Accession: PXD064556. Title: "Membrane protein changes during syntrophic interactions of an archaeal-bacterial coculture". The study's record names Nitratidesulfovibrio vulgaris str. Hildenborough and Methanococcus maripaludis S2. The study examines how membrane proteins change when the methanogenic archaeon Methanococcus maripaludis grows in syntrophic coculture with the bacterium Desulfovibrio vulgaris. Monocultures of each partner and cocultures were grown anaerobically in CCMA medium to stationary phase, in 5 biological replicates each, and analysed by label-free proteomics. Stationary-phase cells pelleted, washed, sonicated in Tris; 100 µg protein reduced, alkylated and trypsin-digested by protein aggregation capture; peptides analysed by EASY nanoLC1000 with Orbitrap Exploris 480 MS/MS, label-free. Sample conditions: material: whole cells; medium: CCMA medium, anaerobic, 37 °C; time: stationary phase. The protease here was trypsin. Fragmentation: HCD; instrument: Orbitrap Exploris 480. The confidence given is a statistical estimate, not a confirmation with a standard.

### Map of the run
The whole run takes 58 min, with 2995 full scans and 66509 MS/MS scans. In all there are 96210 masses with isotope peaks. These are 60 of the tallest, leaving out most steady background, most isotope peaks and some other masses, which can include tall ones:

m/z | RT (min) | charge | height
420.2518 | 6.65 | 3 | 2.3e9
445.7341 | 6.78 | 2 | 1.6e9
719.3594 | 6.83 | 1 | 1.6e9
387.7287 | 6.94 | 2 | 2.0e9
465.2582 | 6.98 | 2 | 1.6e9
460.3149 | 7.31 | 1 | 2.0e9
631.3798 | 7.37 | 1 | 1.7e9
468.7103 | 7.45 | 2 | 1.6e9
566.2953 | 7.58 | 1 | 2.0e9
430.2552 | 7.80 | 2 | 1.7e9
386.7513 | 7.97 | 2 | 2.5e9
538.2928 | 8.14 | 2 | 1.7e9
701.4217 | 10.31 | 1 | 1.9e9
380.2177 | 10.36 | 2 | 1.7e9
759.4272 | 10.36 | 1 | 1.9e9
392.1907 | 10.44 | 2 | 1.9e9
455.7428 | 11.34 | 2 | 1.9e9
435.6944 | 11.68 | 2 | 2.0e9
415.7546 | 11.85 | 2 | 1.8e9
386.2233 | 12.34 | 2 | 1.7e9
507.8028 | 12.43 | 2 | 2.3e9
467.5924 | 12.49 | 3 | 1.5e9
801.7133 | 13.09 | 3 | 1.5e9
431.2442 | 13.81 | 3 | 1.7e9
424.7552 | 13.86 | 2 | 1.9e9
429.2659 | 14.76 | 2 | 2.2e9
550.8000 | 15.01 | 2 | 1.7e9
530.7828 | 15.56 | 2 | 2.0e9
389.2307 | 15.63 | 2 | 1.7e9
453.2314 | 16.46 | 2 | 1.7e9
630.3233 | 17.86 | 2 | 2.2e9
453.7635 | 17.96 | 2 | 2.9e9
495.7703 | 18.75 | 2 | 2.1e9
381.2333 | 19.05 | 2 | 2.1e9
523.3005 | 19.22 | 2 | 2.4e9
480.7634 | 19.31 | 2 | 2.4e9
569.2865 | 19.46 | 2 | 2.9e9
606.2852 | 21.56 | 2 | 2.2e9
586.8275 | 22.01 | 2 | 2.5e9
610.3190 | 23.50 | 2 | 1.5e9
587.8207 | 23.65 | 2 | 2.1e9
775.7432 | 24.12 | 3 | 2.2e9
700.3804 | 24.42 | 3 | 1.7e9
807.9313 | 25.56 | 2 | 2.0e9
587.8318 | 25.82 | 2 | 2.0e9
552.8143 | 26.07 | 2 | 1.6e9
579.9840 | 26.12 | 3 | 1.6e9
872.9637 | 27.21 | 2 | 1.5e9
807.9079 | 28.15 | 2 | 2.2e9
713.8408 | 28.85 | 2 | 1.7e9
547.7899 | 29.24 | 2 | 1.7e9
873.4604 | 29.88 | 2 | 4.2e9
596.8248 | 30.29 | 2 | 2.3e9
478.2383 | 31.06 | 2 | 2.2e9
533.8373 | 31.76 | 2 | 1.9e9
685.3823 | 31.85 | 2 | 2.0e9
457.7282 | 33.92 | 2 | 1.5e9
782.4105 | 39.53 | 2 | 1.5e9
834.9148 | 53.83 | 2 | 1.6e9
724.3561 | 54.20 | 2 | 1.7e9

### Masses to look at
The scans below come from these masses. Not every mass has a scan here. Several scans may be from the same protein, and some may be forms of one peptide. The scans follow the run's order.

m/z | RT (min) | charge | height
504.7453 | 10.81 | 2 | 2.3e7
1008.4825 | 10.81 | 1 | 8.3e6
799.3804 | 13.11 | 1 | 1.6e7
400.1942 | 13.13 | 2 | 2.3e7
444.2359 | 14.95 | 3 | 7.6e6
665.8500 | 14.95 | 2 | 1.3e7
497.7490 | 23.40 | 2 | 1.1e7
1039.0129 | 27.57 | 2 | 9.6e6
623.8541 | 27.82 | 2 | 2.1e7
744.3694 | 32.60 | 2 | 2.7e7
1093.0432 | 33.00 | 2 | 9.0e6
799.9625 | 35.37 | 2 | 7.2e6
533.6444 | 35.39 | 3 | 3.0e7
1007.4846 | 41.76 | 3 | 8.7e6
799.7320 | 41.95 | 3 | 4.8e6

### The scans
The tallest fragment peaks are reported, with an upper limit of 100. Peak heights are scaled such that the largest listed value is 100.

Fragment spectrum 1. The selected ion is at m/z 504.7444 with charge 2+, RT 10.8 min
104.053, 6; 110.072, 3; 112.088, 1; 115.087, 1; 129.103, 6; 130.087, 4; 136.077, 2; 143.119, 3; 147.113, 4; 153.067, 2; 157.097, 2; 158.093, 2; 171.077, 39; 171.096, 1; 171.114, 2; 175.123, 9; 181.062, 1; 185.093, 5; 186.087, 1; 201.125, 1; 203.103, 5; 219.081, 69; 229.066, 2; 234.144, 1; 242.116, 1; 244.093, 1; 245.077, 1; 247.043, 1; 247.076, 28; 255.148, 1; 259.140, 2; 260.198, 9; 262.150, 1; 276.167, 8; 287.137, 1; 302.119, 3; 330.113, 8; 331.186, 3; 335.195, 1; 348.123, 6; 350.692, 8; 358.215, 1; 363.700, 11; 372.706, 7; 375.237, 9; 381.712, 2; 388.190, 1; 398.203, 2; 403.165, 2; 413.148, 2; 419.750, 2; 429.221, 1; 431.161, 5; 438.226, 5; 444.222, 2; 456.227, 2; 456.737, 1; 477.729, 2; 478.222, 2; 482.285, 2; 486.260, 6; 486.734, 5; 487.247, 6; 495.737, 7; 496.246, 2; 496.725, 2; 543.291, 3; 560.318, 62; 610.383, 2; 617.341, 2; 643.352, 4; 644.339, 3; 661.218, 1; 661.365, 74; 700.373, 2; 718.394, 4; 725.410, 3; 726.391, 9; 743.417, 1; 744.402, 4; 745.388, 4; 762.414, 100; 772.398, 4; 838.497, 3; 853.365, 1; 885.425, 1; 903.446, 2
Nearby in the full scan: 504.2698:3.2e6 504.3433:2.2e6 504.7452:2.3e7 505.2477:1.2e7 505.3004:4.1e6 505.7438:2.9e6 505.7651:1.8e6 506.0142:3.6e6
Fragment ions: 104.053 imm. M, 112.088 imm. R-NH3, 158.093 y(1)-NH3, 185.093 int. TT-H2O, 186.087 int. GQ, 201.125 int. VT, 203.103 int. TT, 219.081 a(2), 229.066 b(2)-H2O, 247.076 b(2), 259.140 y(2)-NH3, 276.167 y(2), 287.137 int. TGQ, 330.113 b(3)-H2O, 331.186 y(6) 2+, 348.123 b(3), 372.706 y(7)-H2O 2+, 375.237 y(3), 381.712 y(7) 2+, 431.161 b(4)-H2O, 438.226 y(8)-H2O 2+, 495.737 precursor-H2O 2+, 543.291 y(5)-NH3, 560.318 y(5), 643.352 y(6)-H2O, 644.339 y(6)-NH3, 661.365 y(6), 744.402 y(7)-H2O, 745.388 y(7)-NH3, 762.414 y(7)
Ranked matches:
1. DMTTGQVTR, probability 0.99
Source protein: Tol-Pal system protein TolB (tolB, Q726K4, Nitratidesulfovibrio vulgaris)

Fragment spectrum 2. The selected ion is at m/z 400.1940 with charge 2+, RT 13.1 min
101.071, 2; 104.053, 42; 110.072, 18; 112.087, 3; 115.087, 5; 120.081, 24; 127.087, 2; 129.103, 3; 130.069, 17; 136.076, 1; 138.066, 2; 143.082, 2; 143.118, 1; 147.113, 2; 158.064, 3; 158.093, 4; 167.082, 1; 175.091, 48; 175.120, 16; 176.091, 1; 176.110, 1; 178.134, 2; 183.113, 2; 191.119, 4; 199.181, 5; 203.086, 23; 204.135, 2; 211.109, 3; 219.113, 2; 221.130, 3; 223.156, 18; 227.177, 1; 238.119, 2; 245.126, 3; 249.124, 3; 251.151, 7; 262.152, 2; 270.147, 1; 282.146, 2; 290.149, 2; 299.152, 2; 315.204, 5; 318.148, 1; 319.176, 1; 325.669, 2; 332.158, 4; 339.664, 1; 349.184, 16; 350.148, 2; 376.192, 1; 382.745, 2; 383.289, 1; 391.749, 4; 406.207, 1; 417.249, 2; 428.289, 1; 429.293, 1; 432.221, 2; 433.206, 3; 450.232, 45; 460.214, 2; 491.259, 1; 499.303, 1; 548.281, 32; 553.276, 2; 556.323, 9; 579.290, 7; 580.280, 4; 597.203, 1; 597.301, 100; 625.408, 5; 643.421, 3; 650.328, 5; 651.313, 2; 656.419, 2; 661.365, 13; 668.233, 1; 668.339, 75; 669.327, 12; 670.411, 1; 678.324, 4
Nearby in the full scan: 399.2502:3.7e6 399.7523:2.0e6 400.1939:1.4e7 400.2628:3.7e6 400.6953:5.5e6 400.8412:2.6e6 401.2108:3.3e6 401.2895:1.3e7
Fragment ions: 104.053 imm. M, 112.087 imm. R-NH3, 120.081 imm. F, 158.093 y(1)-NH3, 175.091 a(2), 175.120 y(1), 191.119 int. AF-CO, 203.086 b(2), 219.113 int. AF, 221.130 int. FT-CO, 245.126 y(2)-NH3, 249.124 int. FT, 262.152 y(2), 290.149 y(5)-H2O 2+, 299.152 y(5) 2+, 325.669 y(6)-H2O 2+, 332.158 y(3)-NH3, 349.184 y(3), 432.221 y(4)-H2O, 433.206 y(4)-NH3, 450.232 y(4), 579.290 y(5)-H2O, 580.280 y(5)-NH3, 597.301 y(5), 650.328 y(6)-H2O, 651.313 y(6)-NH3, 668.339 y(6)
Ranked matches:
1. MAFTSSR, probability 0.99
Source protein: Tol-Pal system protein TolB (tolB, Q726K4, Nitratidesulfovibrio vulgaris)

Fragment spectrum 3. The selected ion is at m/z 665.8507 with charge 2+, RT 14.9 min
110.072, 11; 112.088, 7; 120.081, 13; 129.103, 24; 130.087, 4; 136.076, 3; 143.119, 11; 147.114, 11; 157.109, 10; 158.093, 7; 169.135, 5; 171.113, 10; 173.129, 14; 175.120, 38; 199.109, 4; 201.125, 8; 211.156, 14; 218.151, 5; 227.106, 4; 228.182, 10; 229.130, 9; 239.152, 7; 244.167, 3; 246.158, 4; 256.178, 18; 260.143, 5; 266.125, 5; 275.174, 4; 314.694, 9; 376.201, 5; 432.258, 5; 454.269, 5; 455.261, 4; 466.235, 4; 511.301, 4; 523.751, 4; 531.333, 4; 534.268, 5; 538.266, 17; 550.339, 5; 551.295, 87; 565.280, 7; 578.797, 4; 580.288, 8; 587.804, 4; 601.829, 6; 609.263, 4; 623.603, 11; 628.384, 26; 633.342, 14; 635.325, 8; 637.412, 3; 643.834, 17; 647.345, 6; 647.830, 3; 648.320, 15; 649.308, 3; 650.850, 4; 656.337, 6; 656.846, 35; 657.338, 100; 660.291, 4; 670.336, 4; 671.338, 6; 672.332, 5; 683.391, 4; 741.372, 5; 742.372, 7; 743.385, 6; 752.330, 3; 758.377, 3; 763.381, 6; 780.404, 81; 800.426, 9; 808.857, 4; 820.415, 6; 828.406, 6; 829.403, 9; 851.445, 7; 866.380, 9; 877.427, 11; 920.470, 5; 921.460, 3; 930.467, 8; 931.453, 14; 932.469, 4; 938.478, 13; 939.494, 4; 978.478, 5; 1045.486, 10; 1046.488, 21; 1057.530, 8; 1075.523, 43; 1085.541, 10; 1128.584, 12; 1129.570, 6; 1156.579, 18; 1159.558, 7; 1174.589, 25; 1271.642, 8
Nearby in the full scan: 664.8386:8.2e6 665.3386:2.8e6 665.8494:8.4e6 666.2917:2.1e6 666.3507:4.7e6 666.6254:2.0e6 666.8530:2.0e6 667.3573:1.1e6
Fragment ions: 112.088 imm. R-NH3, 120.081 imm. F, 157.109 y(1)-H2O, 158.093 y(1)-NH3, 171.113 int. PT-CO, 175.120 y(1), 199.109 int. PT, 228.182 a(2), 229.130 y(2)-NH3, 239.152 b(2)-NH3, 246.158 y(2), 256.178 b(2), 376.201 y(3)-NH3, 511.301 b(5), 534.268 y(5)-NH3, 538.266 y(11) 2+, 551.295 y(5), 578.797 b(12) 2+, 587.804 y(12) 2+, 648.320 y(6)-H2O, 656.846 precursor-H2O 2+, 657.338 precursor-NH3 2+, 763.381 b(8)-NH3, 780.404 b(8), 851.445 b(9), 877.427 y(9), 920.470 b(10)-H2O, 921.460 b(10)-NH3, 938.478 b(10), 978.478 y(10), 1075.523 y(11), 1085.541 b(11), 1128.584 a(12), 1156.579 b(12), 1174.589 y(12)
Ranked matches:
1. RVPTGPGDASFAR, probability 0.99
Source protein: Tol-Pal system protein TolB (tolB, Q726K4, Nitratidesulfovibrio vulgaris)

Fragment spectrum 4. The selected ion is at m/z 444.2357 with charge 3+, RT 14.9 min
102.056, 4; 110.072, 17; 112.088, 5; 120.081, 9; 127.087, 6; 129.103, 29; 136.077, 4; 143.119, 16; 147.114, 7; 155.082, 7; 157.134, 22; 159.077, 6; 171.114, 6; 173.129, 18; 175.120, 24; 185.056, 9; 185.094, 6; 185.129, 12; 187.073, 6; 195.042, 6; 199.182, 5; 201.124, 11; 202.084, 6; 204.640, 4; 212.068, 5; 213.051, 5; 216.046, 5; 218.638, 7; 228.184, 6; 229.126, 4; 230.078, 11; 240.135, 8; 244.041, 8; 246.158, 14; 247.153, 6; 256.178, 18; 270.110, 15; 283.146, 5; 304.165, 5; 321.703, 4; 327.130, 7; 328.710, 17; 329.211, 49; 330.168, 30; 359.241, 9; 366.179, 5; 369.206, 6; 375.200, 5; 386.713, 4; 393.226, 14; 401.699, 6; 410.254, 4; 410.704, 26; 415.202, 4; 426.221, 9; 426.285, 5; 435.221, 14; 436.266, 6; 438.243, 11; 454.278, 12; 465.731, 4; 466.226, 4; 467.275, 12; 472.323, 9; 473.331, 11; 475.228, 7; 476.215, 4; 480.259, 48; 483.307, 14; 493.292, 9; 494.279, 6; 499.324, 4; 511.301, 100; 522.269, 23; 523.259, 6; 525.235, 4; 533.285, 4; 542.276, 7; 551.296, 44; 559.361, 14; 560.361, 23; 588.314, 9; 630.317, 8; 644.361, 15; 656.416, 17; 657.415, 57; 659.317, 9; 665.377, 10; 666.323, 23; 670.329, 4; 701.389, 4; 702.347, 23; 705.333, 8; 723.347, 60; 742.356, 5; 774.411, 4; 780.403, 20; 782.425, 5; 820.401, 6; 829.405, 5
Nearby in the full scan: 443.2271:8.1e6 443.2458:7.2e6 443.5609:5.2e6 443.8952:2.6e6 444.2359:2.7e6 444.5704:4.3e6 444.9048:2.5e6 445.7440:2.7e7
Same neutral mass as scan 3, in a different charge state and at about the same time. The peaks in common include scan 3's b(2), b(5), b(8), y(1), y(2) and y(5).
Fragment ions: 112.088 imm. R-NH3, 120.081 imm. F, 175.120 y(1), 218.638 b(4)-H2O 2+, 228.184 a(2), 246.158 y(2), 256.178 b(2), 270.110 int. PGD, 393.226 y(3), 401.699 y(8)-H2O 2+, 410.704 y(8) 2+, 426.221 b(9) 2+, 426.285 a(4), 436.266 b(4)-H2O, 454.278 b(4), 480.259 y(4), 483.307 a(5), 493.292 b(5)-H2O, 494.279 b(5)-NH3, 511.301 b(5), 525.235 int. PTGPGD, 533.285 y(5)-H2O, 551.296 y(5), 665.377 b(7), 666.323 y(6), 705.333 y(7)-H2O, 723.347 y(7), 780.403 b(8), 820.401 y(8)
Ranked matches:
1. RVPTGPGDASFAR, probability 0.99
Source protein: Tol-Pal system protein TolB (tolB, Q726K4, Nitratidesulfovibrio vulgaris)
Likely also present: DNPSIIAR (2+), giving 230.078 b(2), 327.130 b(3), 359.241 y(3), 472.323 y(4), 559.361 y(5), 656.416 y(6)

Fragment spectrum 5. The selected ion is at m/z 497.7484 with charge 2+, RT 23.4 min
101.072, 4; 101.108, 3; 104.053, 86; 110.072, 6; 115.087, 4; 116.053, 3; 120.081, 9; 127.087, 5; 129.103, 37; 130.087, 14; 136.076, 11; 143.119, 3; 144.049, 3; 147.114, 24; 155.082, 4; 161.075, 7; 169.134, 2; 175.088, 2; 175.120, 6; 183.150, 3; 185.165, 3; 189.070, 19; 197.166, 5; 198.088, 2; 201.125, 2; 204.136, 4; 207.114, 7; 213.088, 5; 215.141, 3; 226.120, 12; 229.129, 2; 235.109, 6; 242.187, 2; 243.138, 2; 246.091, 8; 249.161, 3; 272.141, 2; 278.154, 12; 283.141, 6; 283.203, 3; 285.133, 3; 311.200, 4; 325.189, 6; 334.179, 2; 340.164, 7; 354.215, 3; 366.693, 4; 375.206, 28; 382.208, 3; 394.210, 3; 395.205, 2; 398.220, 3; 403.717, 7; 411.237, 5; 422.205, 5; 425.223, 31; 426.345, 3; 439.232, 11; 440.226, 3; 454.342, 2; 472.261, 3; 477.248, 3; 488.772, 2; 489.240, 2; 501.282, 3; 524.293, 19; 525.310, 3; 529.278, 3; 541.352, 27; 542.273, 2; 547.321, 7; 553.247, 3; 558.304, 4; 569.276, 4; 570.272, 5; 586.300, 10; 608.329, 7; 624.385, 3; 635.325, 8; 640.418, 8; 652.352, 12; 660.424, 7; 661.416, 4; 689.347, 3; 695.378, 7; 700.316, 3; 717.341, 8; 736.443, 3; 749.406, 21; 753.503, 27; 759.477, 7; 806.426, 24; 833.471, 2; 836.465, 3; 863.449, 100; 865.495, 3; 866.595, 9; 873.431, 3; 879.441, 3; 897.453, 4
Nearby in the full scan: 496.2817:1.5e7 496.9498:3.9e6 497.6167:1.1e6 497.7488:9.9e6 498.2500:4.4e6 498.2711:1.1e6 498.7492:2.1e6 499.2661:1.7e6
Fragment ions: 101.072 imm. Q, 101.108 imm. K, 104.053 imm. M, 120.081 imm. F, 127.087 int. GP-CO, 129.103 y(1)-H2O, 130.087 y(1)-NH3, 147.114 y(1), 155.082 int. GP, 161.075 a(2), 189.070 b(2), 226.120 int. PQ, 246.091 b(3), 278.154 y(2), 283.141 int. GPQ, 325.189 int. PQV, 340.164 int. GGPQ, 366.693 y(6)-NH3 2+, 375.206 y(6) 2+, 382.208 int. GPQV, 395.205 y(7)-NH3 2+, 403.717 y(7) 2+, 425.223 y(3), 472.261 int. PQVF, 489.240 precursor-NH3 2+, 524.293 y(4), 553.247 b(6)-NH3, 570.272 b(6), 635.325 y(5)-NH3, 652.352 y(5), 689.347 a(7), 700.316 b(7)-NH3, 717.341 b(7), 749.406 y(6), 806.426 y(7), 863.449 y(8)
Ranked matches:
1. MGGPQVFMK, probability 0.99
Source protein: Tol-Pal system protein TolB (tolB, Q726K4, Nitratidesulfovibrio vulgaris)
Likely also present: KILVPVIGR (2+), giving 175.120 y(1), 242.187 b(2), 454.342 b(4), 541.352 y(5), 640.418 y(6), 753.503 y(7)

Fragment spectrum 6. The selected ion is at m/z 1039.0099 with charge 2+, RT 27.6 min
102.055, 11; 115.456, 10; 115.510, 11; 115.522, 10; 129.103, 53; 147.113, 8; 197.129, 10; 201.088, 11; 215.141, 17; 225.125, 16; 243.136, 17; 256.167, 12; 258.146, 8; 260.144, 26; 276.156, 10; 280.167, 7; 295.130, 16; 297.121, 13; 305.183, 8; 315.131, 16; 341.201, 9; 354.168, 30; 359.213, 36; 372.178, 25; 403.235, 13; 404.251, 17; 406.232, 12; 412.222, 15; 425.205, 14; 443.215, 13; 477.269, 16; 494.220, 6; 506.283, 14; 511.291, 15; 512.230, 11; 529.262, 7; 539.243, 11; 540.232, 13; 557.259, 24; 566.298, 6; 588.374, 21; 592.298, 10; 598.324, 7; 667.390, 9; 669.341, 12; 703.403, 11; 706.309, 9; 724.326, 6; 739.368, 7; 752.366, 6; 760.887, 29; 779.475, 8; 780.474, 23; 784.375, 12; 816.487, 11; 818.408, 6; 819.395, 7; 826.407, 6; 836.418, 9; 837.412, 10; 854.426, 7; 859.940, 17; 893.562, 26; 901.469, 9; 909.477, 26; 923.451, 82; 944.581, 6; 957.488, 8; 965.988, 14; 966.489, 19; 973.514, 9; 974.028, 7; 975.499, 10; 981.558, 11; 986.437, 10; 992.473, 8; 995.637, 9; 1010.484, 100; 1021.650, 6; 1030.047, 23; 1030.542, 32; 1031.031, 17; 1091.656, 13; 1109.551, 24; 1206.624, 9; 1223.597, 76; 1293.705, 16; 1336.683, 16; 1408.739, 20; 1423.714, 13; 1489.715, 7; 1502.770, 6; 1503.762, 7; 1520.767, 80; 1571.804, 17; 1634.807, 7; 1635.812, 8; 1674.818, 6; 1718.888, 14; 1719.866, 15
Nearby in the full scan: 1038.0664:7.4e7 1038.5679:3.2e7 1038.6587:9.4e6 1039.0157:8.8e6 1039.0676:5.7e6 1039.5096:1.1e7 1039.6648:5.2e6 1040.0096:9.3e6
Fragment ions: 102.055 a(1), 129.103 y(1)-H2O, 147.113 y(1), 201.088 int. EA, 215.141 a(2), 225.125 b(2)-H2O, 243.136 b(2), 297.121 int. EAN-H2O, 305.183 y(3), 315.131 int. EAN, 354.168 b(3)-H2O, 372.178 b(3), 406.232 y(4), 412.222 int. NPSI, 425.205 b(4)-H2O, 443.215 b(4), 477.269 y(5), 511.291 int. PSINV, 529.262 a(5), 540.232 b(5)-NH3, 557.259 b(5), 592.298 y(6), 598.324 int. PSINVS, 739.368 y(7), 760.887 y(15) 2+, 836.418 b(8)-H2O, 854.426 b(8), 923.451 y(9), 992.473 y(10)-H2O, 1010.484 y(10), 1109.551 y(11), 1223.597 y(12), 1336.683 y(13), 1423.714 y(14), 1520.767 y(15), 1634.807 y(16), 1635.812 y(16) iso1
Ranked matches:
1. ELEANPSINVSPSFDATGTK, probability 0.99
Source protein: Tol-Pal system protein TolB (tolB, Q726K4, Nitratidesulfovibrio vulgaris)
Likely also present: MKVFYDSDFKLDALKEK (2+), giving 260.144 b(2), 276.156 y(2), 359.213 b(3), 404.251 y(3), 506.283 b(4), 588.374 y(5), 669.341 b(5), 703.403 y(6), 784.375 b(6), 816.487 y(7), 944.581 y(8), 986.437 b(8), 1091.656 y(9), 1293.705 y(11), 1408.739 y(12), 1489.715 b(12), 1571.804 y(13)

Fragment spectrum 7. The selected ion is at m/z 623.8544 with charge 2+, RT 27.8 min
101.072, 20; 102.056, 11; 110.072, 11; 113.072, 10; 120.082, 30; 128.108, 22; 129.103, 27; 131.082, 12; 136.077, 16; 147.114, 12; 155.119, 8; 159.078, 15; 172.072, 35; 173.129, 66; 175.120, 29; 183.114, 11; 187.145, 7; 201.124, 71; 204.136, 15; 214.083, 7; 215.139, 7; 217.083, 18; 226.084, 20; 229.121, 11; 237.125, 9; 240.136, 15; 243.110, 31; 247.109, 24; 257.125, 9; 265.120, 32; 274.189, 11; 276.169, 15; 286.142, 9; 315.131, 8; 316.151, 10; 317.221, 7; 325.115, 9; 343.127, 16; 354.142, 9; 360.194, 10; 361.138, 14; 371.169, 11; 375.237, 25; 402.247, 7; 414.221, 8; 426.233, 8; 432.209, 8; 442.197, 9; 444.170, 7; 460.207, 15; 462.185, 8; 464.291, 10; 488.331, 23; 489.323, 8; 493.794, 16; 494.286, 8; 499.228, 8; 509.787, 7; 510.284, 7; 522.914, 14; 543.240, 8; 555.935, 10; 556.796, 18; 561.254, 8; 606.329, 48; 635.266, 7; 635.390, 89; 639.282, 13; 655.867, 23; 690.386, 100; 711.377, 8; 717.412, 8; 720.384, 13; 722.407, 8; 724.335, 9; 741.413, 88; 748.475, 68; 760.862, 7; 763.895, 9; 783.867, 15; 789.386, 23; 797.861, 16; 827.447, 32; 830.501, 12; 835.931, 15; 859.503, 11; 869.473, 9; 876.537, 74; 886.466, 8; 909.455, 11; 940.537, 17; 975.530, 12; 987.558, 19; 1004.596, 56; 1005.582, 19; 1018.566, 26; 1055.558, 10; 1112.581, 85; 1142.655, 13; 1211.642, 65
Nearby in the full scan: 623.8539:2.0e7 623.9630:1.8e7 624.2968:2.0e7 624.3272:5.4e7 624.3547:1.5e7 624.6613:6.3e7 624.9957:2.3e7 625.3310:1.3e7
Fragment ions: 101.072 imm. Q, 120.082 imm. F, 172.072 b(2), 175.120 y(1), 226.084 b(3)-NH3, 243.110 b(3), 257.125 int. GAQ, 276.169 y(2), 354.142 b(4)-NH3, 371.169 b(4), 375.237 y(3), 493.794 y(8)-H2O 2+, 494.286 y(8)-NH3 2+, 499.228 b(5), 635.390 y(5), 748.475 y(6), 859.503 y(7)-NH3, 876.537 y(7), 987.558 y(8)-NH3, 1004.596 y(8), 1055.558 b(10)-NH3
Ranked matches:
1. NGAQQIFLVTR, probability 0.99
Source protein: Tol-Pal system protein TolB (tolB, Q726K4, Nitratidesulfovibrio vulgaris)
Likely also present: VTGSSEVVGDIHPEFLGK (3+), giving 147.114 y(1), 201.124 b(2), 204.136 y(2), 317.221 y(3), 432.209 b(5), 464.291 y(4), 561.254 b(6), 690.386 y(6), 827.447 y(7), 1112.581 y(10), 1211.642 y(11)

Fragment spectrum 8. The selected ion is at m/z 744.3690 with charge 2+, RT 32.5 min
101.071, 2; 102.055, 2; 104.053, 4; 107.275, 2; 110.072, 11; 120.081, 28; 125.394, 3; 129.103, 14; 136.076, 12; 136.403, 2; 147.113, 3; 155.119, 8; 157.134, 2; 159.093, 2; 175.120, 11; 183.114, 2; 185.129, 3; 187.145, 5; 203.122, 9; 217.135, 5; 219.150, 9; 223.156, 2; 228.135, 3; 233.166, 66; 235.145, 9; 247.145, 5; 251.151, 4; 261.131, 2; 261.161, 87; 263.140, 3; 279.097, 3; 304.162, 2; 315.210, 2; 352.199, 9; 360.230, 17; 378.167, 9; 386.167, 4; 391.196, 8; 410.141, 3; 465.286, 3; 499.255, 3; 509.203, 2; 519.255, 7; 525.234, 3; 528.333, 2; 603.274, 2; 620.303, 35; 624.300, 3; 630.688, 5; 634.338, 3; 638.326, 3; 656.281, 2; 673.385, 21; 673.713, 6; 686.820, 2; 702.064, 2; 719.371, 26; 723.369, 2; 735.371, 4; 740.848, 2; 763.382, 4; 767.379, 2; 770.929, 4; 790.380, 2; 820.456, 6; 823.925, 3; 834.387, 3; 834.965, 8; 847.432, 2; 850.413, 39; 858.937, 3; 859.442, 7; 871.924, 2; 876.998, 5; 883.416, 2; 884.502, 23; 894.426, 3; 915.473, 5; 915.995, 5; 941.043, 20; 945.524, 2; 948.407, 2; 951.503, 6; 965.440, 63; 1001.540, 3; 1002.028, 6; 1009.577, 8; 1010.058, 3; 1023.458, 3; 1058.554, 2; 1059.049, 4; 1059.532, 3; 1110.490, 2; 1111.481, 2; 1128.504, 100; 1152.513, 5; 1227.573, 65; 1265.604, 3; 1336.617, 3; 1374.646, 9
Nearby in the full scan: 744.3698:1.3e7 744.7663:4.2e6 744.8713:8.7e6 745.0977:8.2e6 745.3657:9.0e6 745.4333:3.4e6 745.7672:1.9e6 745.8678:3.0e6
Fragment ions: 101.071 imm. Q, 102.055 imm. E, 104.053 imm. M, 120.081 imm. F, 136.076 imm. Y, 175.120 y(1), 219.150 int. FV-CO, 233.166 a(2), 235.145 int. VY-CO, 247.145 int. FV, 261.161 b(2), 263.140 int. VY, 279.097 int. YD, 304.162 y(2), 360.230 b(3), 378.167 int. VYD, 391.196 y(3), 410.141 int. YDM, 519.255 y(4), 525.234 int. FVYD, 603.274 y(5)-NH3, 620.303 y(5), 638.326 b(5), 719.371 y(6), 850.413 y(7), 948.407 y(8)-NH3, 965.440 y(8), 1110.490 y(9)-H2O, 1111.481 y(9)-NH3, 1128.504 y(9), 1227.573 y(10), 1374.646 y(11)
Ranked matches:
1. IFVYDMVTQSER, probability 0.99
Source protein: Tol-Pal system protein TolB (tolB, Q726K4, Nitratidesulfovibrio vulgaris)

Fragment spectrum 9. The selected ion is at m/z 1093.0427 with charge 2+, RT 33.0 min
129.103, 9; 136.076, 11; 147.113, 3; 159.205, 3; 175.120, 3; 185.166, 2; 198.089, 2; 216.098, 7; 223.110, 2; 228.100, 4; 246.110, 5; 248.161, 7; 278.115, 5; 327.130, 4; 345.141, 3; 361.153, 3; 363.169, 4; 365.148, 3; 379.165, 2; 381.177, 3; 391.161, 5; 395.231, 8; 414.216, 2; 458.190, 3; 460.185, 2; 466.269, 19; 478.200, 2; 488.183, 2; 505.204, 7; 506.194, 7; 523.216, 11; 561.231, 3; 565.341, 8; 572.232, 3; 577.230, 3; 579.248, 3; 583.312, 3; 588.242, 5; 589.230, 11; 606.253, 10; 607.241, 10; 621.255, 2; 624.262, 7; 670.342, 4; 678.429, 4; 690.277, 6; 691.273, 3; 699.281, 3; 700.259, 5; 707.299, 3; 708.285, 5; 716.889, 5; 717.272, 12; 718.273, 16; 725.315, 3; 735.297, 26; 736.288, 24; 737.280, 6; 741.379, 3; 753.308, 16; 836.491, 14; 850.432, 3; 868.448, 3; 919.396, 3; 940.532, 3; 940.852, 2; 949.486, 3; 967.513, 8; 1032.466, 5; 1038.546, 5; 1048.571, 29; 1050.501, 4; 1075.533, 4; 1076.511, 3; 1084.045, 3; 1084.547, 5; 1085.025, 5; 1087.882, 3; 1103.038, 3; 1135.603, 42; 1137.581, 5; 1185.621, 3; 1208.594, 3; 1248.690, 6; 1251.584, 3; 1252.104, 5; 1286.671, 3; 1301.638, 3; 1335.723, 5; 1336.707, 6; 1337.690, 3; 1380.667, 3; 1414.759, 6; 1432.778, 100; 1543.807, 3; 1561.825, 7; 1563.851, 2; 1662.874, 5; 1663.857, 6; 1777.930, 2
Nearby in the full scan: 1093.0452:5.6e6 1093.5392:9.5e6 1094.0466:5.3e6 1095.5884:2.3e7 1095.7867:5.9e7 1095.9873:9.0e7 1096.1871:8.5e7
Fragment ions: 129.103 y(1)-H2O, 136.076 imm. Y, 147.113 y(1), 198.089 int. NT-H2O, 216.098 int. NT, 228.100 b(3)-H2O, 246.110 b(3), 248.161 y(2), 278.115 int. YN, 327.130 int. NTE-H2O, 345.141 int. NTE, 361.153 int. YNT-H2O, 365.148 int. SYN, 379.165 int. YNT, 391.161 b(4)-H2O, 395.231 y(3), 466.269 y(4), 505.204 b(5)-H2O, 506.194 b(5)-NH3, 523.216 b(5), 565.341 y(5), 583.312 int. PDGTLV, 606.253 b(6)-H2O, 607.241 b(6)-NH3, 624.262 b(6), 716.889 y(14) 2+, 725.315 a(7), 735.297 b(7)-H2O, 736.288 b(7)-NH3, 753.308 b(7), 836.491 y(8), 1032.466 b(10)-H2O, 1048.571 y(10), 1084.045 precursor-H2O 2+, 1084.547 precursor-H2O 2+ iso1, 1135.603 y(11), 1248.690 y(12), 1335.723 y(13), 1414.759 y(14)-H2O, 1432.778 y(14), 1543.807 y(15)-H2O, 1561.825 y(15), 1662.874 y(16)
Ranked matches:
1. TGSYNTEPSISPDGTLVAFTK, probability 0.99
Source protein: Tol-Pal system protein TolB (tolB, Q726K4, Nitratidesulfovibrio vulgaris)

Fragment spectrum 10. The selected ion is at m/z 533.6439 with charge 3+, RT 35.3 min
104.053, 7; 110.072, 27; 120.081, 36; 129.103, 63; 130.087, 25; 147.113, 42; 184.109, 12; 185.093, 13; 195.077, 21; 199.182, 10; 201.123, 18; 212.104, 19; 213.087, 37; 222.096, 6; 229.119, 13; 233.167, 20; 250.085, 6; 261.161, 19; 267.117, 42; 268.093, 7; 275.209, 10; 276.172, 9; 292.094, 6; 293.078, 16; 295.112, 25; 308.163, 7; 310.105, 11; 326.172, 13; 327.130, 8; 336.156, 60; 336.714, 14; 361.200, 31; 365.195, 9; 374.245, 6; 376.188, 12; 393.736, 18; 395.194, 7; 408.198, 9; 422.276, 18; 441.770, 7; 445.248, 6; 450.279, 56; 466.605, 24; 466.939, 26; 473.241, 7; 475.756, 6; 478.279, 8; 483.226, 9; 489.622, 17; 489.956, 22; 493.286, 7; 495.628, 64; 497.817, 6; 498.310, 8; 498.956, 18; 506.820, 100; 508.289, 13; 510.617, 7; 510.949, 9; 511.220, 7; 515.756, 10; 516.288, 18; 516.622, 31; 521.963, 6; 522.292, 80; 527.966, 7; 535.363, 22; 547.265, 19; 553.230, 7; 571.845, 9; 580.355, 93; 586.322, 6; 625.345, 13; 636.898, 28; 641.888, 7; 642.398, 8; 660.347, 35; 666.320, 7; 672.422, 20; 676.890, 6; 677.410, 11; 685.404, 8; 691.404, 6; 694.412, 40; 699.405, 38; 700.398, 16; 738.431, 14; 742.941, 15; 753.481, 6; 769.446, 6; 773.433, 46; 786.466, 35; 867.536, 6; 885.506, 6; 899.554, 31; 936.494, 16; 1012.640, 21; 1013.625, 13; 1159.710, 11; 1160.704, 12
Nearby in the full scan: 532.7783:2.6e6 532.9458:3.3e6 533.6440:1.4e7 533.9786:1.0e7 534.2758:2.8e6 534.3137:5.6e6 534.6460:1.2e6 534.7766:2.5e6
Fragment ions: 110.072 imm. H, 120.081 imm. F, 129.103 y(1)-H2O, 130.087 y(1)-NH3, 147.113 y(1), 184.109 a(2), 195.077 b(2)-NH3, 212.104 b(2), 275.209 y(2), 310.105 b(3)-NH3, 326.172 int. PDI, 327.130 b(3), 336.714 y(5) 2+, 365.195 int. LNH, 374.245 int. IFL, 376.188 int. DIF, 393.736 y(6) 2+, 422.276 y(3), 441.770 y(7)-NH3 2+, 450.279 y(7) 2+, 473.241 int. PDIF, 478.279 int. LLNH, 495.628 y(12) 3+, 498.310 y(8)-NH3 2+, 506.820 y(8) 2+, 527.966 precursor-NH3 3+, 535.363 y(4), 571.845 y(9)-NH3 2+, 580.355 y(9) 2+, 586.322 int. PDIFL, 636.898 y(10) 2+, 672.422 y(5), 685.404 y(11)-H2O 2+, 694.412 y(11) 2+, 699.405 int. PDIFLL, 742.941 y(12) 2+, 769.446 y(6)-NH3, 786.466 y(6), 899.554 y(7), 1012.640 y(8), 1159.710 y(9), 1160.704 y(9) iso1
Ranked matches:
1. NPDIFLLNHLFKK, probability 0.99
Source protein: Tol-Pal system protein TolB (tolB, Q726K4, Nitratidesulfovibrio vulgaris)
Likely also present: MYLIADWR (2+), giving 295.112 b(2), 361.200 y(2), 408.198 b(3), 547.265 y(4), 660.347 y(5), 773.433 y(6), 936.494 y(7)

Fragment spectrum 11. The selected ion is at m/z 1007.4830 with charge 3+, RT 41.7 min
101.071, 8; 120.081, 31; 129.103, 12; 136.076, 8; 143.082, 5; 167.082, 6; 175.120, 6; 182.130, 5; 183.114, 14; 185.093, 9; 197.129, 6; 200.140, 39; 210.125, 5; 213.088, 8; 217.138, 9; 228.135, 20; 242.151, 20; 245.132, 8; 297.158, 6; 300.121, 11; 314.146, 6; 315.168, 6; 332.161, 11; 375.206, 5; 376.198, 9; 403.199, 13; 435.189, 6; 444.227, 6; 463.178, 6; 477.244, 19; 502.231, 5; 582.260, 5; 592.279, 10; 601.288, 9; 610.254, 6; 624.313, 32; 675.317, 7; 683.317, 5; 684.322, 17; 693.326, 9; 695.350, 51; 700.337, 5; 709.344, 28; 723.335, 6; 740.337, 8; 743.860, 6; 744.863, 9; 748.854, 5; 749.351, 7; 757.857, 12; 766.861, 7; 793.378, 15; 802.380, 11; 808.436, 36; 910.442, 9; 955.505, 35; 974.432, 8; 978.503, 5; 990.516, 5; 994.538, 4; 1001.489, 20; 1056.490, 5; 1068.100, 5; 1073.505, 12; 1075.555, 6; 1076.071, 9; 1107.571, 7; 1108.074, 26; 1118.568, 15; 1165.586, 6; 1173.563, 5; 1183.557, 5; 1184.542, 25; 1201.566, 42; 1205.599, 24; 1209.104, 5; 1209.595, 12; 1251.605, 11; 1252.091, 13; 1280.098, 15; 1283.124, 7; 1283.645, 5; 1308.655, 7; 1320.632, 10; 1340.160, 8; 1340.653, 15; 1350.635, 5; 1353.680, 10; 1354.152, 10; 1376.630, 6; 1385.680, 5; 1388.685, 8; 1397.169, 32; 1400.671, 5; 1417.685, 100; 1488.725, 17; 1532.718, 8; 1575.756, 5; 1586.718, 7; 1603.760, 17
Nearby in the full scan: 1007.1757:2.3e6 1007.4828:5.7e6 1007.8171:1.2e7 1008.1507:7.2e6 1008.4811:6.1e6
Fragment ions: 101.071 a(1), 120.081 imm. F, 136.076 imm. Y, 167.082 int. PS-H2O, 175.120 y(1), 185.093 int. PS, 200.140 a(2), 210.125 b(2)-H2O, 213.088 int. PD, 228.135 b(2), 297.158 b(3)-H2O, 300.121 int. PDS, 315.168 b(3), 332.161 int. PSF, 376.198 y(3), 403.199 int. PSFA, 444.227 b(4)-H2O, 477.244 y(4), 502.231 b(5)-NH3, 592.279 b(11)-H2O 2+, 601.288 b(11) 2+, 610.254 int. PDSYF, 624.313 y(5), 683.317 int. PGRDEQ, 684.322 b(13)-H2O 2+, 693.326 b(13) 2+, 695.350 y(6), 700.337 y(12)-H2O 2+, 709.344 y(12) 2+, 723.335 int. PDSYFL, 744.863 y(13) 2+, 757.857 b(14)-H2O 2+, 766.861 b(14) 2+, 793.378 b(15)-H2O 2+, 802.380 b(15) 2+, 808.436 y(7), 910.442 y(16) 2+, 955.505 y(8), 1001.489 precursor-H2O 3+, 1056.490 b(10)-NH3, 1073.505 b(10), 1118.568 y(9), 1183.557 b(11)-H2O, 1184.542 b(11)-NH3, 1201.566 b(11), 1205.599 y(10), 1251.605 y(22) 2+, 1280.098 y(23) 2+, 1320.632 y(11), 1397.169 y(25) 2+, 1400.671 y(12)-NH3, 1417.685 y(12), 1488.725 y(13), 1532.718 b(14), 1575.756 a(15), 1586.718 b(15)-NH3, 1603.760 b(15)
Ranked matches:
1. QVSFGPGRDEQPSFAPDSYFLAFTSNR, probability 0.99
Source protein: Tol-Pal system protein TolB (tolB, Q726K4, Nitratidesulfovibrio vulgaris)

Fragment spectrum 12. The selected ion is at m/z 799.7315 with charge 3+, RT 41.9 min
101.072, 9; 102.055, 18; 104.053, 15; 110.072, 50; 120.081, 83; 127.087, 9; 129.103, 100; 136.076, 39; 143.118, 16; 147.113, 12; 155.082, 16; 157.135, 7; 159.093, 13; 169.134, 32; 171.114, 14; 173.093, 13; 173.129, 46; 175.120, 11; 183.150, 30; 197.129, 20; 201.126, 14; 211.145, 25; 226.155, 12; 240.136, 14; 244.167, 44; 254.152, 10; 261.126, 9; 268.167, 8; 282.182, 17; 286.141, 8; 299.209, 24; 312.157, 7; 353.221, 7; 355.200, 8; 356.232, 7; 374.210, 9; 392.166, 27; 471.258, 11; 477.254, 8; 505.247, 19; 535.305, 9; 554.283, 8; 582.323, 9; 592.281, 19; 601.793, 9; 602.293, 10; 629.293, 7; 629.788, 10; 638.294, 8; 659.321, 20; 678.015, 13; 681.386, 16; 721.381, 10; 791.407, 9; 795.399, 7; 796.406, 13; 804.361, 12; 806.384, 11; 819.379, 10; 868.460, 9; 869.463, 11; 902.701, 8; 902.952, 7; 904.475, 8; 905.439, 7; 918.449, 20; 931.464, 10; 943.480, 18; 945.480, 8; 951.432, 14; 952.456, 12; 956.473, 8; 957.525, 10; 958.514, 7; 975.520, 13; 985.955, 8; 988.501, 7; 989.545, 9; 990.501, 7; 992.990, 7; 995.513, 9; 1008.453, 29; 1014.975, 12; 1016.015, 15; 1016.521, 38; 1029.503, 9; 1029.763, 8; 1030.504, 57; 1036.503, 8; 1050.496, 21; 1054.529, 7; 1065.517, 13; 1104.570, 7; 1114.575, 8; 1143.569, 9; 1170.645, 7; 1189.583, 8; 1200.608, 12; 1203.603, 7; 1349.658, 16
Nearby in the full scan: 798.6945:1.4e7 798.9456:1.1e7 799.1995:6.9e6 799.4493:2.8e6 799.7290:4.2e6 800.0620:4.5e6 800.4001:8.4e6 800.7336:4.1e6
Fragment ions: none
Ranked matches: unassigned

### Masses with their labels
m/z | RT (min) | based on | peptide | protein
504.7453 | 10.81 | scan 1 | DMTTGQVTR | tolB
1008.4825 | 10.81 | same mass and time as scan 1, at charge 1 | DMTTGQVTR | tolB
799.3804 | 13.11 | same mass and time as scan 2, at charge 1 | MAFTSSR | tolB
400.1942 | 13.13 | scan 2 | MAFTSSR | tolB
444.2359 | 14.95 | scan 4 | RVPTGPGDASFAR | tolB
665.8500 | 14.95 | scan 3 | RVPTGPGDASFAR | tolB
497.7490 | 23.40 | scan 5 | MGGPQVFMK | tolB
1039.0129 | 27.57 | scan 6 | ELEANPSINVSPSFDATGTK | tolB
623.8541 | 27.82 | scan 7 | NGAQQIFLVTR | tolB
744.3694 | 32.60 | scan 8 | IFVYDMVTQSER | tolB
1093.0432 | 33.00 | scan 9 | TGSYNTEPSISPDGTLVAFTK | tolB
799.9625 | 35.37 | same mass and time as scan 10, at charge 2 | NPDIFLLNHLFKK | tolB
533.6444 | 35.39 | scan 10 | NPDIFLLNHLFKK | tolB
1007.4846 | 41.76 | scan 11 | QVSFGPGRDEQPSFAPDSYFLAFTSNR | tolB
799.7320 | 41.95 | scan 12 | unknown | -

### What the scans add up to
- Scans 1, 2, 3, 4, 5, 6, 7, 8, 9, 10 and 11: 10 peptides of Tol-Pal system protein TolB (tolB, Q726K4, Nitratidesulfovibrio vulgaris). These scans cover residues 277-289, 292-336, 340-360, 368-417 and 424-436 of its 442 residues.